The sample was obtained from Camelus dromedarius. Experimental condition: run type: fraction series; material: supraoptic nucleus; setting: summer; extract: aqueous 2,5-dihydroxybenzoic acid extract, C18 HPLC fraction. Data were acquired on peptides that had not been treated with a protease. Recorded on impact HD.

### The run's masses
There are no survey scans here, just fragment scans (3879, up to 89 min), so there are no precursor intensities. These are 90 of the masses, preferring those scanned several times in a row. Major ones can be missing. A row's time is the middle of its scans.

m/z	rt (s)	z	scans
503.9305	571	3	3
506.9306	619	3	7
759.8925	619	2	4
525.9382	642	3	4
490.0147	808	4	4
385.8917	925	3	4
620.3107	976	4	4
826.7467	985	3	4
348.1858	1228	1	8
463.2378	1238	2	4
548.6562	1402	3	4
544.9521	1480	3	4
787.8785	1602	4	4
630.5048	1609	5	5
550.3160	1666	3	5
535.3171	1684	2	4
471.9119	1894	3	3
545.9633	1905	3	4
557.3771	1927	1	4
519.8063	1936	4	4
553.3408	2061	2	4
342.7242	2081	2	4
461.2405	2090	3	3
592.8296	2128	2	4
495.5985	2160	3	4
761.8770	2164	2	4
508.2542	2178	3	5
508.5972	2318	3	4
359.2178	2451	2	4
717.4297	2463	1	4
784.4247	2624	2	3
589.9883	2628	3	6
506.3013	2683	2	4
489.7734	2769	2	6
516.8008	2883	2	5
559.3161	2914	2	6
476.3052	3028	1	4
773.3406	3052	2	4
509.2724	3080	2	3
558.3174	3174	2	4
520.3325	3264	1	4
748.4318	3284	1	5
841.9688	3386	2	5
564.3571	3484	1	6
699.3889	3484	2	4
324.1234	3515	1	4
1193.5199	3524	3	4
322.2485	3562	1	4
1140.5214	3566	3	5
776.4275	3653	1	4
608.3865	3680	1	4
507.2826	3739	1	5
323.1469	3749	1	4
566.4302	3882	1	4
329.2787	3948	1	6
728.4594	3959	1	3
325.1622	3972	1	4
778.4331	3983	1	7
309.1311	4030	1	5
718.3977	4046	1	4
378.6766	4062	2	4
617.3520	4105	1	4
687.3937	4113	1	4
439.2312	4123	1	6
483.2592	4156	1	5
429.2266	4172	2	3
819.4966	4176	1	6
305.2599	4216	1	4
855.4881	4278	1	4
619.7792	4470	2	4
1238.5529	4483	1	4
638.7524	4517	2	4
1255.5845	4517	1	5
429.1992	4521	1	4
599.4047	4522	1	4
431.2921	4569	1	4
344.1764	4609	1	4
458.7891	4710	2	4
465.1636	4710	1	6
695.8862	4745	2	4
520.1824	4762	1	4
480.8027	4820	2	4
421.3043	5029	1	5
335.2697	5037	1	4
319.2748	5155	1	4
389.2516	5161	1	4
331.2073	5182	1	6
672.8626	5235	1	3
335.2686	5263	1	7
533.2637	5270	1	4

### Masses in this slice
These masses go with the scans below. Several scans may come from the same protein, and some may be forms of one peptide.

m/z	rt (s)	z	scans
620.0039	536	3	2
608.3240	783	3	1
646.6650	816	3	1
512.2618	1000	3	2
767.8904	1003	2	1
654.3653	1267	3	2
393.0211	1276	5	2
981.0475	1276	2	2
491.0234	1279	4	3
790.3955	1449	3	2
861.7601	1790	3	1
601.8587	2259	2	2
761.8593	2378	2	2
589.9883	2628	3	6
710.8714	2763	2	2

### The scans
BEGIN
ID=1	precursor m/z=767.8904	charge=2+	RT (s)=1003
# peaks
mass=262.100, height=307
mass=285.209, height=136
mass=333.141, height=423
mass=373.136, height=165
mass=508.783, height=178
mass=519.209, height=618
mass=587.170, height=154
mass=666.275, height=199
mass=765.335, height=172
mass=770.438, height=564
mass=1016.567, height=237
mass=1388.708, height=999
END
Peptide: KRKQNDVFGEADQ
Estimated probability: 99%
Source protein: Rab GDP dissociation inhibitor (Cadr_000002464, A0A5N4C2A3)
Fragment matches:
y2	262.10
y3	333.14
y5	519.21
y6	666.28
y7	765.34
b2	285.21
b6	770.44
b8	1016.57
b8^2	508.78
b12	1388.71
int(GEAD)	373.14

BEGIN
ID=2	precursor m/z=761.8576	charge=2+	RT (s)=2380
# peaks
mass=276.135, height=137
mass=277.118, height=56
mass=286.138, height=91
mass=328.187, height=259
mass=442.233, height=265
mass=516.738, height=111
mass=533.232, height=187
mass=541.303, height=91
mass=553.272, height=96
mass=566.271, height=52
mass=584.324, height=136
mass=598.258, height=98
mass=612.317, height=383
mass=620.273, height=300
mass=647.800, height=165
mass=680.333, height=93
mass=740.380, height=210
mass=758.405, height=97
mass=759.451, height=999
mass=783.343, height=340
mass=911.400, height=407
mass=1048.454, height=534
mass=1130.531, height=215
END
Peptide: IDVFHQYSGREGD
Estimated probability: 99%
Source protein: Protein S100 (Cadr_000001272, A0A5N4EKZ7)
Fragment matches:
y5	533.23
y6	620.27
y7	783.34
y8	911.40
y9	1048.45
y10^2	598.26
y11^2	647.80
b3	328.19
b5	612.32
b6	740.38
a5	584.32

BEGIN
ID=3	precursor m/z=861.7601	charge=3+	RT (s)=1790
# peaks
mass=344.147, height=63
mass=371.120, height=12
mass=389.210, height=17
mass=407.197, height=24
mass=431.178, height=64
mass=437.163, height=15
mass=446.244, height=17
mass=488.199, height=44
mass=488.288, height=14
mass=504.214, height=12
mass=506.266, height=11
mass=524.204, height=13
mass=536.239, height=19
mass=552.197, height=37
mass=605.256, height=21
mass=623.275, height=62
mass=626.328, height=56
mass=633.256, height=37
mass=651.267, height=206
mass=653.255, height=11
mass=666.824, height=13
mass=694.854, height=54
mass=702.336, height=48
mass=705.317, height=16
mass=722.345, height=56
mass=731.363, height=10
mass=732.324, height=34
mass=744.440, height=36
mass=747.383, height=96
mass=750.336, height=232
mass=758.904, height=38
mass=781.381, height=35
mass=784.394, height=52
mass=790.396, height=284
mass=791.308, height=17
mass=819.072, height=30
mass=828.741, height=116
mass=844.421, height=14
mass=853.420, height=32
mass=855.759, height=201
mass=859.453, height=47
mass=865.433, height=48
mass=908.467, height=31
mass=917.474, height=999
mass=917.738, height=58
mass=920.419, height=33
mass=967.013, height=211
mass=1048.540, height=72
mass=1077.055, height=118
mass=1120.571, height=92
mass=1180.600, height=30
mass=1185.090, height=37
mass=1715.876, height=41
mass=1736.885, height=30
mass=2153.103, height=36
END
Peptide: VDESGYVPGYKHAGTYDQKVQGGK
Estimated probability: 99%
Source protein: Tubulin polymerization-promoting protein (Cadr_000003860, A0A5N4EBN2)
Fragment matches:
y4	389.21
y5	488.29
y7	744.44
y8	859.45
y11	1180.60
y12^2	626.33
y13^2	694.85
y14^2	758.90
y16	1736.89
y17^2	917.47
y18^2	967.01
y19^2	1048.54
y20	2153.10
y20^2	1077.06
y21^2	1120.57
y21^3	747.38
y22^2	1185.09
y22^3	790.40
y23^3	828.74
b3	344.15
b4	431.18
b5	488.20
b6	651.27
b7	750.34
b12^2	666.82
b13^2	702.34
b15^2	781.38
b17^2	920.42
y17-H2O^2	908.47
b6-H2O	633.26
b7-H2O	732.32
b14-NH3^2	722.35
a6	623.28
precursor-H2O^3	855.76
int(SGYV)	407.20
int(ESGY)	437.16
int(PGYK)	446.24

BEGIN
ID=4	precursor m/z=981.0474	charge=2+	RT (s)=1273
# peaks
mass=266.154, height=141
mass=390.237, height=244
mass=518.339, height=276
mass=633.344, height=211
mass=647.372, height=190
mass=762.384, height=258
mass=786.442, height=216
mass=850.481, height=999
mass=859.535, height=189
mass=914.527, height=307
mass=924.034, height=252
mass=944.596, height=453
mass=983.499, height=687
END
Peptide: PPAPAAQEPKDVLEKKKD
Estimated probability: 99%
Source protein: protein disulfide-isomerase (Cadr_000027570, A0A5N4CD92)
Fragment matches:
y3	390.24
y4	518.34
y5	647.37
y7	859.54
b3	266.15
b7	633.34
b8	762.38
b15^2	786.44
b16^2	850.48
b17^2	914.53

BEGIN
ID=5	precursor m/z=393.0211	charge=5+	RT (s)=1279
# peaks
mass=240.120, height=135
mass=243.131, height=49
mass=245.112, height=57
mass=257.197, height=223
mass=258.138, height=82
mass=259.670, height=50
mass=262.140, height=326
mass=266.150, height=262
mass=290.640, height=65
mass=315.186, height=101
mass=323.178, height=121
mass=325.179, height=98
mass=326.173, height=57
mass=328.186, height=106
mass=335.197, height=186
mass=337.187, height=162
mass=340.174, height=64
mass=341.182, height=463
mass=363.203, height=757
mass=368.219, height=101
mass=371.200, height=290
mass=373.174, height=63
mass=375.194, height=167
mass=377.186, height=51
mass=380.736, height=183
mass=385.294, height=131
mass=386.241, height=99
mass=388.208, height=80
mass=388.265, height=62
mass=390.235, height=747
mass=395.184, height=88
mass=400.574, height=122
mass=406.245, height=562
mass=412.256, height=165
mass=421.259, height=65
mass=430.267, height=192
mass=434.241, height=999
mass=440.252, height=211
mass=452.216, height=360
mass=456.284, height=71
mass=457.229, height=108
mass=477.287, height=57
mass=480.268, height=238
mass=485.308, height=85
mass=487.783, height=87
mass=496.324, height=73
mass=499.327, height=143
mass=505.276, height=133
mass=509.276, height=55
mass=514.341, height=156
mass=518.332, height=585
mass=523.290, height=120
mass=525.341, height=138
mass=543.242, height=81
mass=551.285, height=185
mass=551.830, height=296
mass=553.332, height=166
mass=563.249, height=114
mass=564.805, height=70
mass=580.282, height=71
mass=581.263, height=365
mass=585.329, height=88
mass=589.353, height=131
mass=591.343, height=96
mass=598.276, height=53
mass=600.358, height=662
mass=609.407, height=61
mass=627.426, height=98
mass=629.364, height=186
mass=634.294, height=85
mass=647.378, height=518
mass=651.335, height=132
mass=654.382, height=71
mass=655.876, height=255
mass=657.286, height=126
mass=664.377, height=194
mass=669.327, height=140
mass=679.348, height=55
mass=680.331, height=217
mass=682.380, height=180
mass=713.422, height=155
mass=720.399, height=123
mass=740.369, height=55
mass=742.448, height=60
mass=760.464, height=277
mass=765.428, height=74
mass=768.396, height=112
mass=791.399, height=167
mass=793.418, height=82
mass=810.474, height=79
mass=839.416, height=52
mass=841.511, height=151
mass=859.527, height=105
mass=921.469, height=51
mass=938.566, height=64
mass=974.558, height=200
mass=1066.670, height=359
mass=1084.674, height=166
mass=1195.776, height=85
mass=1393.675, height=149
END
The same neutral mass as scan 4, at another charge and at about the same time. Recurring here: that scan's b3, y3, y4, y5 and y7.
Peptide: PPAPAAQEPKDVLEKKKD
Estimated probability: 99%
Source protein: protein disulfide-isomerase (Cadr_000027570, A0A5N4CD92)
Fragment matches:
y2	262.14
y3	390.24
y4	518.33
y4^2	259.67
y5	647.38
y6	760.46
y6^2	380.74
y7	859.53
y7^2	430.27
y8	974.56
y8^2	487.78
y9^2	551.83
y9^3	368.22
y10^2	600.36
y10^3	400.57
b3	266.15
b4	363.20
b5	434.24
b6	505.28
y2-NH3	245.11
y5-H2O	629.36
y5-H2O^2	315.19
y6-H2O	742.45
y7-H2O	841.51
y7-H2O^2	421.26
y10-H2O^2	591.34
y11-H2O^2	655.88
y12-NH3^2	720.40
a5	406.25
a6	477.29
int(LE)	243.13
int(KK)	257.20
int(DVL)	328.19
int(PAPA)	337.19
int(PKD)	341.18
int(KKK)	385.29
int(EKK)	386.24
int(PKDV)	440.25
int(KDVL)	456.28
int(DVLE)	457.23
int(LEKK)	499.33
int(EKKK)	514.34
int(PKDVL)	553.33
int(PKDVLE)	682.38

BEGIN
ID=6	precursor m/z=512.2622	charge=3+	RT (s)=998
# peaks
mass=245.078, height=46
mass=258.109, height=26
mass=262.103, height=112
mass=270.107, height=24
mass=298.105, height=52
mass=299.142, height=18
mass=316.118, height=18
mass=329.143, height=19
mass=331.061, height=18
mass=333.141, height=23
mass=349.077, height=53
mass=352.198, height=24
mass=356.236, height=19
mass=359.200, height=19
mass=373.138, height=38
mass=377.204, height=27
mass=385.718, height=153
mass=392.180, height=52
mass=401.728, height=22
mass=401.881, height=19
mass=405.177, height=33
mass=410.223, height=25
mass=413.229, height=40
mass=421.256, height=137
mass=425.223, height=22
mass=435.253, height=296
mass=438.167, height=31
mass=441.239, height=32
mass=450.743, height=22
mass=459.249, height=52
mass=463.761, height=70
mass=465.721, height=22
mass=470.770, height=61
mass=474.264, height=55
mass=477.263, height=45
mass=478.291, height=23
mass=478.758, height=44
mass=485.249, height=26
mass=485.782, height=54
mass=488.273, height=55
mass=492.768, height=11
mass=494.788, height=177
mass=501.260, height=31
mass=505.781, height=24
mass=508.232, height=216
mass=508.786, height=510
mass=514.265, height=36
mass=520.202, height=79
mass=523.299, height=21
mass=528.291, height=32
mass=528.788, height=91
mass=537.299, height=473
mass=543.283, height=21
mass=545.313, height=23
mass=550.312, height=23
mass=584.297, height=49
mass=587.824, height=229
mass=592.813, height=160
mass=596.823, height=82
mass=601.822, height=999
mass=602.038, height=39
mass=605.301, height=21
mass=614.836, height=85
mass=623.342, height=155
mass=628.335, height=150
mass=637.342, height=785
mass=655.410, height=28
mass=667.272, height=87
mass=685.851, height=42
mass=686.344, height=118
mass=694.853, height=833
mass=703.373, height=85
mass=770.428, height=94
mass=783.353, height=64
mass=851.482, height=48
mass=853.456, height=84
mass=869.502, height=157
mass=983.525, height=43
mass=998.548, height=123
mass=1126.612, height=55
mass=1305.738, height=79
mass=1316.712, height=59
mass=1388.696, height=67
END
Same neutral mass as scan 1, in a different charge state and at about the same time. Recurring here: that scan's b6, b8^2, b12, y2 and y3.
Peptide: KRKQNDVFGEADQ
Estimated probability: 99%
Source protein: Rab GDP dissociation inhibitor (Cadr_000002464, A0A5N4C2A3)
Fragment matches:
y2	262.10
y3	333.14
b5	655.41
b6	770.43
b6^2	385.72
b7	869.50
b7^2	435.25
b8^2	508.79
b9^2	537.30
b10^2	601.82
b11^2	637.34
b12	1388.70
b12^2	694.85
y2-NH3	245.08
y3-NH3	316.12
b6-NH3^2	377.20
b7-H2O	851.48
b8-H2O	998.55
b9-H2O^2	528.29
b9-NH3^2	528.79
b10-H2O^2	592.81
b11-H2O^2	628.34
b12-H2O^2	685.85
b12-NH3^2	686.34
int(GEA)	258.11
int(NDV)	329.14
int(GEAD)	373.14
int(FGEA)	405.18

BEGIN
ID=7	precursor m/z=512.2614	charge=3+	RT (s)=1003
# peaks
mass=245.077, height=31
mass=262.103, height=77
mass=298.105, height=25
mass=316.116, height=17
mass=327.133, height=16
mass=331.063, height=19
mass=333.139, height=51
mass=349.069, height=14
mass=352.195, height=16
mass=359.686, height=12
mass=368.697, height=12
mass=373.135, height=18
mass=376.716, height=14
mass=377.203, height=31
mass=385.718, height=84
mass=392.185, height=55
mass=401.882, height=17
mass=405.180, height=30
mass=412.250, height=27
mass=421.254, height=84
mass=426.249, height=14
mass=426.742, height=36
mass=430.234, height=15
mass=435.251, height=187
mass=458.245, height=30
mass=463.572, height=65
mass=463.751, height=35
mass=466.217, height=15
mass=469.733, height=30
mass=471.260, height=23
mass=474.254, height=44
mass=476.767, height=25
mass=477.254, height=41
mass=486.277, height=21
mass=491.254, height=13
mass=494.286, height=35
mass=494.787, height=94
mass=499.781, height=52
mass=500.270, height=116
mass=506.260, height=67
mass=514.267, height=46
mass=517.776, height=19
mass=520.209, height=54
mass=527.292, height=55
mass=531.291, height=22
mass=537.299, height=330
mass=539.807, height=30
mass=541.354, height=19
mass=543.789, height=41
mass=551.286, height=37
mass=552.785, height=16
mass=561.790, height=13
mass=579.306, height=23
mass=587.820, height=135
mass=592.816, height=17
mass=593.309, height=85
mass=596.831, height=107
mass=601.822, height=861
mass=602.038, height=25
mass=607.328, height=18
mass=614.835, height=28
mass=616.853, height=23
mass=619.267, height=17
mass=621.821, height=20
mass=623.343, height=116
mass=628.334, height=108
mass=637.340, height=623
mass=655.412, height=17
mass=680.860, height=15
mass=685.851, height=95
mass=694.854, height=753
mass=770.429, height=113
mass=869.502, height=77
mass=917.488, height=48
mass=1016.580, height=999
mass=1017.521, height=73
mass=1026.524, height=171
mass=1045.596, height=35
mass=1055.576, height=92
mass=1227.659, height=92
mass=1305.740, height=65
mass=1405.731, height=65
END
Same precursor as scan 6 and at about the same time. Recurring here: scan 6's b7, b7^2, b9^2, b10^2, b11^2, b12^2, y2 and y3.
Peptide: KRKQNDVFGEADQ
Estimated probability: 99%
Source protein: Rab GDP dissociation inhibitor (Cadr_000002464, A0A5N4C2A3)
Fragment matches:
y2	262.10
y3	333.14
b4	541.35
b5	655.41
b6	770.43
b6^2	385.72
b7	869.50
b7^2	435.25
b8	1016.58
b9^2	537.30
b10^2	601.82
b11^2	637.34
b12^2	694.85
y2-NH3	245.08
y3-NH3	316.12
b6-H2O^2	376.72
b6-NH3^2	377.20
b7-H2O^2	426.25
b7-NH3^2	426.74
b8-H2O^2	499.78
b8-NH3^2	500.27
b9-H2O	1055.58
b10-H2O^2	592.82
b10-NH3^2	593.31
b11-H2O^2	628.33
b12-H2O^2	685.85
precursor-H2O^3	506.26
int(GEAD)	373.14
int(FGEA)	405.18

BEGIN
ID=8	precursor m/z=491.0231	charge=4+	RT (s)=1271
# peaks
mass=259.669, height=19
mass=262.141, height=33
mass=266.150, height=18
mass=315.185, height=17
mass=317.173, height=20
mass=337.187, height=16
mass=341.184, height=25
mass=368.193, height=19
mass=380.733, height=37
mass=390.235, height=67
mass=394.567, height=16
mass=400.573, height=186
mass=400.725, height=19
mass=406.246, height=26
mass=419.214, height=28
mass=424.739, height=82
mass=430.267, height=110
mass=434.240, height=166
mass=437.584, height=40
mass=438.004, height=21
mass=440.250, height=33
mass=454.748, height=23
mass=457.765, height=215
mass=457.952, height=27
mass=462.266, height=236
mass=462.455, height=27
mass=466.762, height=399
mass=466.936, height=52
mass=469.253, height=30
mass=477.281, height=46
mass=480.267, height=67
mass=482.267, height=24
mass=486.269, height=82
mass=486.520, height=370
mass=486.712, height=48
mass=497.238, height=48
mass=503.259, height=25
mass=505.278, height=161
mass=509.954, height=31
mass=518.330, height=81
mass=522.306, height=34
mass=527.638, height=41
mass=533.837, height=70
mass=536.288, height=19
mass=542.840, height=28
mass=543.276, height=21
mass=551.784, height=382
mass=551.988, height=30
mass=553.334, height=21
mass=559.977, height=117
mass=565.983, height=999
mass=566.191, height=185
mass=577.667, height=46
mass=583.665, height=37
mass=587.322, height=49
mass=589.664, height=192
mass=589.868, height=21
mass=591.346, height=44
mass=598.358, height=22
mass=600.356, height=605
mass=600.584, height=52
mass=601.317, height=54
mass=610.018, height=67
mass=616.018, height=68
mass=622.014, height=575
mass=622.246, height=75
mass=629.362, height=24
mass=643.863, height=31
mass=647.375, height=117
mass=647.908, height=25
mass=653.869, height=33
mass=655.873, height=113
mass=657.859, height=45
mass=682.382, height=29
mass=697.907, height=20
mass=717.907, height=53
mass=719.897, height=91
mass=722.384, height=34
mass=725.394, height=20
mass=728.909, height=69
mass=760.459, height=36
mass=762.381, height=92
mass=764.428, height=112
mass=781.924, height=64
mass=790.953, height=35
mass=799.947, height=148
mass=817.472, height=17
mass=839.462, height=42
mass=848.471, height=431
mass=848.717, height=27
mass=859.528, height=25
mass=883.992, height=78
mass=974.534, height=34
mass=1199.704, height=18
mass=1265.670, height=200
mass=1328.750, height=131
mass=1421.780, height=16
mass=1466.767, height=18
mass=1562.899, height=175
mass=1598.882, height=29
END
Same neutral mass as scan 5, in a different charge state and at about the same time. The peaks in common include that scan's y4^2, y5, y6, y6^2, y7, y7^2, y10^2 and y10^3.
Peptide: PPAPAAQEPKDVLEKKKD
Estimated probability: 99%
Source protein: protein disulfide-isomerase (Cadr_000027570, A0A5N4CD92)
Fragment matches:
y2	262.14
y3	390.24
y4	518.33
y4^2	259.67
y5	647.38
y6	760.46
y6^2	380.73
y7	859.53
y7^2	430.27
y10	1199.70
y10^2	600.36
y10^3	400.57
y11	1328.75
y12^2	728.91
y12^3	486.27
y13^2	764.43
y13^3	509.95
y14	1598.88
y14^2	799.95
y15^2	848.47
y15^3	565.98
y15^4	424.74
y16^2	883.99
y16^3	589.66
y17^3	622.01
y17^4	466.76
b3	266.15
b5	434.24
b6	505.28
b8	762.38
b11^2	551.78
b12^2	601.32
b13^2	657.86
b14^2	722.38
b17^3	610.02
y5-H2O	629.36
y5-H2O^2	315.19
y10-H2O^2	591.35
y11-H2O^2	655.87
y12-H2O^2	719.90
y15-H2O^2	839.46
b11-NH3^2	543.28
a5	406.25
a6	477.28
precursor-H2O^4	486.52
int(PAPA)	337.19
int(PKD)	341.18
int(PAAQ)	368.19
int(PKDV)	440.25
int(PAAQE)	497.24
int(PAPAAQ)	536.29
int(PKDVL)	553.33
int(PKDVLE)	682.38

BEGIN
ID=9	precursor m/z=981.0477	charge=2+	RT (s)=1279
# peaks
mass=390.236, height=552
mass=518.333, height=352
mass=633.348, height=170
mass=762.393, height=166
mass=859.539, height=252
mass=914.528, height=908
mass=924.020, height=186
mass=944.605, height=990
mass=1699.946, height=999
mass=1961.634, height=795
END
The same precursor as scan 4 and at about the same time. Shared peaks include that scan's b7, b8, b17^2, y3, y4 and y7.
Peptide: PPAPAAQEPKDVLEKKKD
Estimated probability: 90%
Source protein: protein disulfide-isomerase (Cadr_000027570, A0A5N4CD92)
Fragment matches:
y3	390.24
y4	518.33
y7	859.54
b7	633.35
b8	762.39
b16	1699.95
b17^2	914.53
y17-NH3^2	924.02

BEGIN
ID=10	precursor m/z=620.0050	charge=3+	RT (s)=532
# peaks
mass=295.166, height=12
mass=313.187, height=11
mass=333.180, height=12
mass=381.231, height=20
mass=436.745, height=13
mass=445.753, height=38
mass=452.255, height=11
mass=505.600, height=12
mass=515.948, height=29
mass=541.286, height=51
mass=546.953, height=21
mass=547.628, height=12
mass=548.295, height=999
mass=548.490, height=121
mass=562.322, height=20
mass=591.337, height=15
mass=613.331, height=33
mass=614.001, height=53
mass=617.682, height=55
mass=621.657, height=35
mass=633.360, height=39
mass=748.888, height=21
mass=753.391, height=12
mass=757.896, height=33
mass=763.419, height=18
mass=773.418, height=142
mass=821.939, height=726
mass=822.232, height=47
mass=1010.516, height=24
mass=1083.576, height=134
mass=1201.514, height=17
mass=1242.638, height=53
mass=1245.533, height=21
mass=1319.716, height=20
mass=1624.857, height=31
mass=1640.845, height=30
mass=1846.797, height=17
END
Peptide: SKPPEKATEEKATKGEK
Estimated probability: 99%
Source protein: Neurofilament heavy polypeptide (Cadr_000028209, A0A5N4CAD1)
Fragment matches:
y3	333.18
y5	562.32
y6	633.36
y7^2	381.23
y8^2	445.75
y12	1319.72
y14^2	773.42
y14^3	515.95
y15^2	821.94
y15^3	548.30
b3	313.19
b11^2	613.33
b14^2	763.42
y8-H2O^2	436.75
y15-H2O	1624.86
precursor-H2O^3	614.00
int(KPPE)	452.26

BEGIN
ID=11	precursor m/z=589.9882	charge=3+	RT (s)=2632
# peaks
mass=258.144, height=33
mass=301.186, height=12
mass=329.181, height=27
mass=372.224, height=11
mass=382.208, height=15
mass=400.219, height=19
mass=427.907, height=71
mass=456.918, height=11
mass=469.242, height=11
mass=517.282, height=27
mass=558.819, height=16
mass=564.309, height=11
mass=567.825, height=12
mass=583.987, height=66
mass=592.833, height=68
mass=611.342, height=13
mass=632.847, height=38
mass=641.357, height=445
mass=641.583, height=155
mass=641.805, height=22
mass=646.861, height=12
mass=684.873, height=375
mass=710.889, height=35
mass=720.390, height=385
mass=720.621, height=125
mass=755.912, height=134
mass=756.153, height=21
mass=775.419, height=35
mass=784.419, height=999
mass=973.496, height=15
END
Peptide: SLGAASPPLAEAGAPRRF
Estimated probability: 90%
Source protein: ProSAAS (ProSAAS, A0A5N4C195)
Fragment matches:
y11^2	592.83
y12^2	641.36
y13^2	684.87
y14^2	720.39
y15^2	755.91
y16^2	784.42
b3	258.14
b4	329.18
b5	400.22
y12-NH3^2	632.85
y16-H2O^2	775.42
b5-H2O	382.21
b6-H2O	469.24
a4	301.19
a5	372.22
precursor-H2O^3	583.99

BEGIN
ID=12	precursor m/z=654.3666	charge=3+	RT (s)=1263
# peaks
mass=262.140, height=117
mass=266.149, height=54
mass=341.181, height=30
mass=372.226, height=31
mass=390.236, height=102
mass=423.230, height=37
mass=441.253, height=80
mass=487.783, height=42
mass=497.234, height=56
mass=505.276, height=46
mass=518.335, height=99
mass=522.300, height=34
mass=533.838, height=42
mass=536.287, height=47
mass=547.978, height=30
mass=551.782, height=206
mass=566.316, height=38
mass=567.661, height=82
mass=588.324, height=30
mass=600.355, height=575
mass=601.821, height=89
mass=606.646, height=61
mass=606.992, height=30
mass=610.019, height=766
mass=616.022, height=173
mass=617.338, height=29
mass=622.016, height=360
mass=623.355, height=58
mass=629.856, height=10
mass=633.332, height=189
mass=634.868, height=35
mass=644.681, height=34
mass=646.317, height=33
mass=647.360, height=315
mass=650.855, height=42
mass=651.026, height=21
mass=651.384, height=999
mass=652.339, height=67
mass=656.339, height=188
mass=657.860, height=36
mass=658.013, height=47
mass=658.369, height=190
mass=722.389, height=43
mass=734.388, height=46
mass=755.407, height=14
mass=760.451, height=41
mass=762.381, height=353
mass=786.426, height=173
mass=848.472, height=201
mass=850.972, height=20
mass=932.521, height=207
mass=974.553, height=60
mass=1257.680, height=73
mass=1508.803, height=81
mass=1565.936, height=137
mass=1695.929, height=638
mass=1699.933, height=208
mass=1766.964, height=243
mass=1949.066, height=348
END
The same neutral mass as scan 4, in a different charge state and at about the same time. Recurring here: scan 4's b3, b7, b8, b15^2, y3, y4 and y5.
Peptide: PPAPAAQEPKDVLEKKKD
Estimated probability: 99%
Source protein: protein disulfide-isomerase (Cadr_000027570, A0A5N4CD92)
Fragment matches:
y2	262.14
y3	390.24
y4	518.34
y5	647.36
y6	760.45
y8	974.55
y8^2	487.78
y10^2	600.36
y15	1695.93
y15^2	848.47
y16	1766.96
y17^2	932.52
y17^3	622.02
b3	266.15
b6	505.28
b7	633.33
b8	762.38
b11^2	551.78
b13^2	657.86
b14^2	722.39
b15^2	786.43
b16	1699.93
y3-H2O	372.23
y13-H2O^2	755.41
a8	734.39
int(PKD)	341.18
int(PAAQE)	497.23
int(PAPAAQ)	536.29

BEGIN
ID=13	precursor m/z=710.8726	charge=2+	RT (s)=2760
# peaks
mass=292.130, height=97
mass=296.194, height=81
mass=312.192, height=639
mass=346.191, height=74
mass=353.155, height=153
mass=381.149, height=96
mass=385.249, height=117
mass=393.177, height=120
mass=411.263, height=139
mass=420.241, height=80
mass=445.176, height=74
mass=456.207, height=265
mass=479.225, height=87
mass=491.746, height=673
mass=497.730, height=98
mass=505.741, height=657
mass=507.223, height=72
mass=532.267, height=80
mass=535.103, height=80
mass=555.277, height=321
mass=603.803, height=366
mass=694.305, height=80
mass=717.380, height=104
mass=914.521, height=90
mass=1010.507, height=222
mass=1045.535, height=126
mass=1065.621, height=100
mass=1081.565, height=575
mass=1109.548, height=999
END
Peptide: SGFTNTM(ox)RVVPVP
Estimated probability: 99%
Source protein: Pyruvate kinase (Cadr_000026320, A0A5N4CF40)
Fragment matches:
y3	312.19
y4	411.26
y8	914.52
b3	292.13
b4	393.18
b5	507.22
b8^2	456.21
b9^2	505.74
b10	1109.55
b10^2	555.28
b11^2	603.80
y10-CH4SO	1065.62
b10-CH4SO	1045.54
a5	479.23
a10	1081.57
int(VVP)	296.19

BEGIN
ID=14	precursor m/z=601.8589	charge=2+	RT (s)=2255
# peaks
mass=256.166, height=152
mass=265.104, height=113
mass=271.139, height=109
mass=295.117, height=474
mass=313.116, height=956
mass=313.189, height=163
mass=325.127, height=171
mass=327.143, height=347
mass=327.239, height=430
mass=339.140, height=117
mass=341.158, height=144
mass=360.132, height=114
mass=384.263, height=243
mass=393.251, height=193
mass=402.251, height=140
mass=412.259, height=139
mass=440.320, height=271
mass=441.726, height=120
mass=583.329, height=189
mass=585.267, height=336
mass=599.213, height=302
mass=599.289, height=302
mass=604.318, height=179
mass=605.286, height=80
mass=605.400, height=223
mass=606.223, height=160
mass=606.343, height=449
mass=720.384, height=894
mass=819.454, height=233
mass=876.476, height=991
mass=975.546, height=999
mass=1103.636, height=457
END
Peptide: VKVGVNGFGRIG
Estimated probability: 99%
Source protein: Glyceraldehyde-3-phosphate dehydrogenase (Cadr_000015178, A0A5N4DNN6)
Fragment matches:
y4	402.25
y6	606.34
y7	720.38
y8	819.45
y9	876.48
y10	975.55
y11	1103.64
b3	327.24
b4	384.26
int(VGV)	256.17
int(GVN)	271.14

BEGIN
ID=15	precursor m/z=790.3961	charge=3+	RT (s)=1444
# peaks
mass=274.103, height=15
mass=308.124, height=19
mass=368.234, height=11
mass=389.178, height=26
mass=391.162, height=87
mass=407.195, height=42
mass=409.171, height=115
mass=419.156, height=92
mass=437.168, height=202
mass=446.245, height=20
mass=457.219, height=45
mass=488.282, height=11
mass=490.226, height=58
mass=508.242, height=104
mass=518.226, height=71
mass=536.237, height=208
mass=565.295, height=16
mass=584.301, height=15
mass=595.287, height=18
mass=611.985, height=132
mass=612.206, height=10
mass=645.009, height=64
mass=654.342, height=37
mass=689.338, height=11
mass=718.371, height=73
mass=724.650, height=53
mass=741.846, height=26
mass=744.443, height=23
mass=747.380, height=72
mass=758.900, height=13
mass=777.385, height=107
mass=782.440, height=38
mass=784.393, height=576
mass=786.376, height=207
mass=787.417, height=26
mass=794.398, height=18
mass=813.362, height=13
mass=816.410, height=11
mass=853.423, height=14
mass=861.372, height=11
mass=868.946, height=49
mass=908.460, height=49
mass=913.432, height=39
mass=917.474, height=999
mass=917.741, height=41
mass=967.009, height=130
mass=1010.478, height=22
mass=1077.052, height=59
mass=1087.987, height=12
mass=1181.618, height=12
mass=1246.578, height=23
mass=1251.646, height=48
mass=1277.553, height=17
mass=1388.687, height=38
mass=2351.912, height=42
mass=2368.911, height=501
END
Against scan 3, the neutral mass is about 214.09 Da lighter. Recurring here: scan 3's y5, y7, y14^2, y17^2, y18^2, y20^2 and y21^3. Shifted by that mass, divided by the ion's charge: scan 3's b5 to 274.10 (b3 here), b6 to 437.17 (b4 here), b7 to 536.24 (b5 here), b13^2 to 595.29 (b11^2 here), b17^2 to 813.36 (b15^2 here).
Peptide: ESGYVPGYKHAGTYDQKVQGGK
Estimated probability: 99%
Source protein: Tubulin polymerization-promoting protein (Cadr_000003860, A0A5N4EBN2)
Fragment matches:
y5	488.28
y7	744.44
y12	1251.65
y13	1388.69
y14^2	758.90
y16^2	868.95
y17^2	917.47
y18^2	967.01
y20^2	1077.05
y20^3	718.37
y21^3	747.38
b3	274.10
b4	437.17
b5	536.24
b11^2	595.29
b12	1246.58
b15^2	813.36
y17-H2O^2	908.46
b4-H2O	419.16
b5-H2O	518.23
a4	409.17
a5	508.24
precursor-H2O^3	784.39
int(SGY)	308.12
int(SGYV)	407.20
int(PGYK)	446.25
int(PGYKHA)	654.34

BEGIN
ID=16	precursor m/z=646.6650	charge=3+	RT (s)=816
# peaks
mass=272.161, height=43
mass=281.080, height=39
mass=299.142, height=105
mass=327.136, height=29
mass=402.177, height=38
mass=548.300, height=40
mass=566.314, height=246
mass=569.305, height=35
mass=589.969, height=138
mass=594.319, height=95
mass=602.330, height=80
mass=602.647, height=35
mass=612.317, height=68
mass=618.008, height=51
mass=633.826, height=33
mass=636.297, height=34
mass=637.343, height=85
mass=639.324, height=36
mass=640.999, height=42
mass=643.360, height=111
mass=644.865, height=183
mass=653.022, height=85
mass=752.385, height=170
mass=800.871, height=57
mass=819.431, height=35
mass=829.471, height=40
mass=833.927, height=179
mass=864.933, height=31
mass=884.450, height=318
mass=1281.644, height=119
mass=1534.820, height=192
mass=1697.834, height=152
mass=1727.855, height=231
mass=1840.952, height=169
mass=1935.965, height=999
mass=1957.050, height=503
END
Peptide: AVTYTEHAKRKTVTAM(ox)D
Estimated probability: 90%
Source protein: Histone H4 (Cadr_000022244, A0A5N4CT25)
Fragment matches:
y2	281.08
y11^2	637.34
y13^2	752.39
y14^2	833.93
y15^2	884.45
y15^3	589.97
b3	272.16
b11^2	643.36
b15^2	829.47
precursor-NH3^3	641.00

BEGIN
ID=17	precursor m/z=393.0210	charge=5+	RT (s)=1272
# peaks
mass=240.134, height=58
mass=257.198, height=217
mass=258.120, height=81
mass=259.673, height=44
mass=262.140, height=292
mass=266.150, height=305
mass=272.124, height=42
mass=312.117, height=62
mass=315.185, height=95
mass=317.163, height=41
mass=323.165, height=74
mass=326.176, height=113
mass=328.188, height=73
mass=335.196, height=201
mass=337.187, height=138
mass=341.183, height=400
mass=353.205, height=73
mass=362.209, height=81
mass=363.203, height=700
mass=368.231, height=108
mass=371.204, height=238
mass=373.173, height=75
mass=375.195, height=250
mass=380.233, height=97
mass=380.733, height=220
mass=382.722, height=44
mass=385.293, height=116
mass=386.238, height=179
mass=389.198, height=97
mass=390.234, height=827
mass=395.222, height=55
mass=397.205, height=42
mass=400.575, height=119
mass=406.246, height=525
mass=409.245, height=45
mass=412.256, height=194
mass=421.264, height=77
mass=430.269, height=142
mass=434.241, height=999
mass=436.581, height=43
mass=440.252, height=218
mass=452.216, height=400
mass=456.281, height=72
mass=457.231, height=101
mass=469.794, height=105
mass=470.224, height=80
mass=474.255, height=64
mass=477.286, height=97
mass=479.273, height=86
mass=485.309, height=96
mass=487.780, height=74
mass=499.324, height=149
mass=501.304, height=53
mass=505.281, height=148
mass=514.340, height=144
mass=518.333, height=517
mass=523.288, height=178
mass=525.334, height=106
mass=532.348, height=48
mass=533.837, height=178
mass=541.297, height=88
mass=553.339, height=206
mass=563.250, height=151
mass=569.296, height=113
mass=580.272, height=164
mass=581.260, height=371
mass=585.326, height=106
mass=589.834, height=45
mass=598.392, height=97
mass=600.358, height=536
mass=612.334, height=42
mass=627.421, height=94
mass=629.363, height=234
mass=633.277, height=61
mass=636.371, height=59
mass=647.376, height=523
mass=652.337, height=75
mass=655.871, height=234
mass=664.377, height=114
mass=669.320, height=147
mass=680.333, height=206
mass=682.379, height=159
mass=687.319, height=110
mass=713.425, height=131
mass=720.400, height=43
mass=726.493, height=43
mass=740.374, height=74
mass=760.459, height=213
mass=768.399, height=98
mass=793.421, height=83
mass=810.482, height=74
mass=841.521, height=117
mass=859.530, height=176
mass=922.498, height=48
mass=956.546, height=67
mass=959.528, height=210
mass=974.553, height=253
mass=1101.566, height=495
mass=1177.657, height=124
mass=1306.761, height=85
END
The same precursor as scan 5 and at about the same time. Recurring here: scan 5's y6, y6^2, y7, y7^2, y8, y8^2, y10^2 and y10^3.
Peptide: PPAPAAQEPKDVLEKKKD
Estimated probability: 99%
Source protein: protein disulfide-isomerase (Cadr_000027570, A0A5N4CD92)
Fragment matches:
y2	262.14
y3	390.23
y4	518.33
y4^2	259.67
y5	647.38
y6	760.46
y6^2	380.73
y7	859.53
y7^2	430.27
y8	974.55
y8^2	487.78
y9^3	368.23
y10^2	600.36
y10^3	400.58
b3	266.15
b4	363.20
b5	434.24
b6	505.28
y4-NH3	501.30
y5-H2O	629.36
y5-H2O^2	315.19
y7-H2O	841.52
y7-H2O^2	421.26
y8-H2O	956.55
y8-NH3^2	479.27
y11-H2O^2	655.87
y12-NH3^2	720.40
a5	406.25
a6	477.29
int(APA)	240.13
int(KK)	257.20
int(DVL)	328.19
int(PAPA)	337.19
int(PKD)	341.18
int(KKK)	385.29
int(EKK)	386.24
int(PKDV)	440.25
int(KDVL)	456.28
int(DVLE)	457.23
int(EPKD)	470.22
int(LEKK)	499.32
int(EKKK)	514.34
int(PKDVL)	553.34
int(PKDVLE)	682.38

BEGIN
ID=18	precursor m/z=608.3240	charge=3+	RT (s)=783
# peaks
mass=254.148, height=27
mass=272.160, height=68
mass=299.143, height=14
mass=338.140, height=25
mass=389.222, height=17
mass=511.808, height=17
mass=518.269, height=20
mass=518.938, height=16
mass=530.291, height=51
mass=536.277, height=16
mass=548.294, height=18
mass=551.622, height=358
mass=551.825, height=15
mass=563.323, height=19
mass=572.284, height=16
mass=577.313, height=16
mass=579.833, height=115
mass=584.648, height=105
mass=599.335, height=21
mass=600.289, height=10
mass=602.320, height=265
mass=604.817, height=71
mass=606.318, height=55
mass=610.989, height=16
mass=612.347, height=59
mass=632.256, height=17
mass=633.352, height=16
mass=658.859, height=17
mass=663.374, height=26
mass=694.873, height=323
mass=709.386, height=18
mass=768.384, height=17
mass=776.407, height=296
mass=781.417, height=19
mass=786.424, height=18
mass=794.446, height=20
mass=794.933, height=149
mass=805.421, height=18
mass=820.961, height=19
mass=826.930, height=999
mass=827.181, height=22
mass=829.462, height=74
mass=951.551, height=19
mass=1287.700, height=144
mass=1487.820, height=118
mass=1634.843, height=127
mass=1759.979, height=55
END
Relative to scan 16, the neutral mass is about 115.02 Da lighter. Shared peaks include scan 16's b3 and b15^2. Shifted by that mass, divided by the ion's charge: that scan's y11^2 to 579.83 (y10^2 here), y13^2 to 694.87 (y12^2 here), y14^2 to 776.41 (y13^2 here), y15^2 to 826.93 (y14^2 here), y15^3 to 551.62 (y14^3 here).
Peptide: AVTYTEHAKRKTVTAM(ox)
Estimated probability: 90%
Source protein: Histone H4 (Cadr_000022244, A0A5N4CT25)
Fragment matches:
y3	338.14
y10^2	579.83
y11	1287.70
y12^2	694.87
y13^2	776.41
y14^2	826.93
y14^3	551.62
y15^3	584.65
b3	272.16
b5	536.28
b15^2	829.46
y7-NH3	805.42
y13-CH4SO	1487.82
y14-H2O	1634.84
y14-CH4SO^2	794.93
b3-H2O	254.15
b5-H2O	518.27
b15-NH3^2	820.96
precursor-H2O^3	602.32

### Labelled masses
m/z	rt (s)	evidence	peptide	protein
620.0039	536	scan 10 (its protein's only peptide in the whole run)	SKPPEKATEEKATKGEK	Neurofilament heavy polypeptide (A0A5N4CAD1) (rests on one peptide)
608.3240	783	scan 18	AVTYTEHAKRKTVTAM(ox)	Histone H4 (A0A5N4CT25)
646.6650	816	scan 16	AVTYTEHAKRKTVTAM(ox)D	Histone H4 (A0A5N4CT25)
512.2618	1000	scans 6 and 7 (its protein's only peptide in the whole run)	KRKQNDVFGEADQ	Rab GDP dissociation inhibitor (A0A5N4C2A3) (rests on one peptide)
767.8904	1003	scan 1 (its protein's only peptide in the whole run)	KRKQNDVFGEADQ	Rab GDP dissociation inhibitor (A0A5N4C2A3) (rests on one peptide)
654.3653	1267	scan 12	PPAPAAQEPKDVLEKKKD	protein disulfide-isomerase (A0A5N4CD92)
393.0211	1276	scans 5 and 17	PPAPAAQEPKDVLEKKKD	protein disulfide-isomerase (A0A5N4CD92)
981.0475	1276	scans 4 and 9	PPAPAAQEPKDVLEKKKD	protein disulfide-isomerase (A0A5N4CD92)
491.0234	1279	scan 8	PPAPAAQEPKDVLEKKKD	protein disulfide-isomerase (A0A5N4CD92)
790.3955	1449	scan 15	ESGYVPGYKHAGTYDQKVQGGK	Tubulin polymerization-promoting protein (A0A5N4EBN2)
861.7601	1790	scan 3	VDESGYVPGYKHAGTYDQKVQGGK	Tubulin polymerization-promoting protein (A0A5N4EBN2)
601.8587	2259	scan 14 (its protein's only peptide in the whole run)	VKVGVNGFGRIG	Glyceraldehyde-3-phosphate dehydrogenase (A0A5N4DNN6) (rests on one peptide)
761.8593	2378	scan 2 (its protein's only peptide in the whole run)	IDVFHQYSGREGD	Protein S100 (A0A5N4EKZ7) (rests on one peptide)
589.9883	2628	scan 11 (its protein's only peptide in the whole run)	SLGAASPPLAEAGAPRRF	ProSAAS (rests on one peptide)
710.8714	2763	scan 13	SGFTNTM(ox)RVVPVP	Pyruvate kinase (A0A5N4CF40)

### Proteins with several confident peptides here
- Scans 3 and 15: 2 peptides of Tubulin polymerization-promoting protein (Cadr_000003860, A0A5N4EBN2). These scans cover residues 250-273 of its 273 residues.
- Scans 16 and 18: 2 peptides of Histone H4 (Cadr_000022244, A0A5N4CT25). These scans cover residues 290-306 of its 323 residues.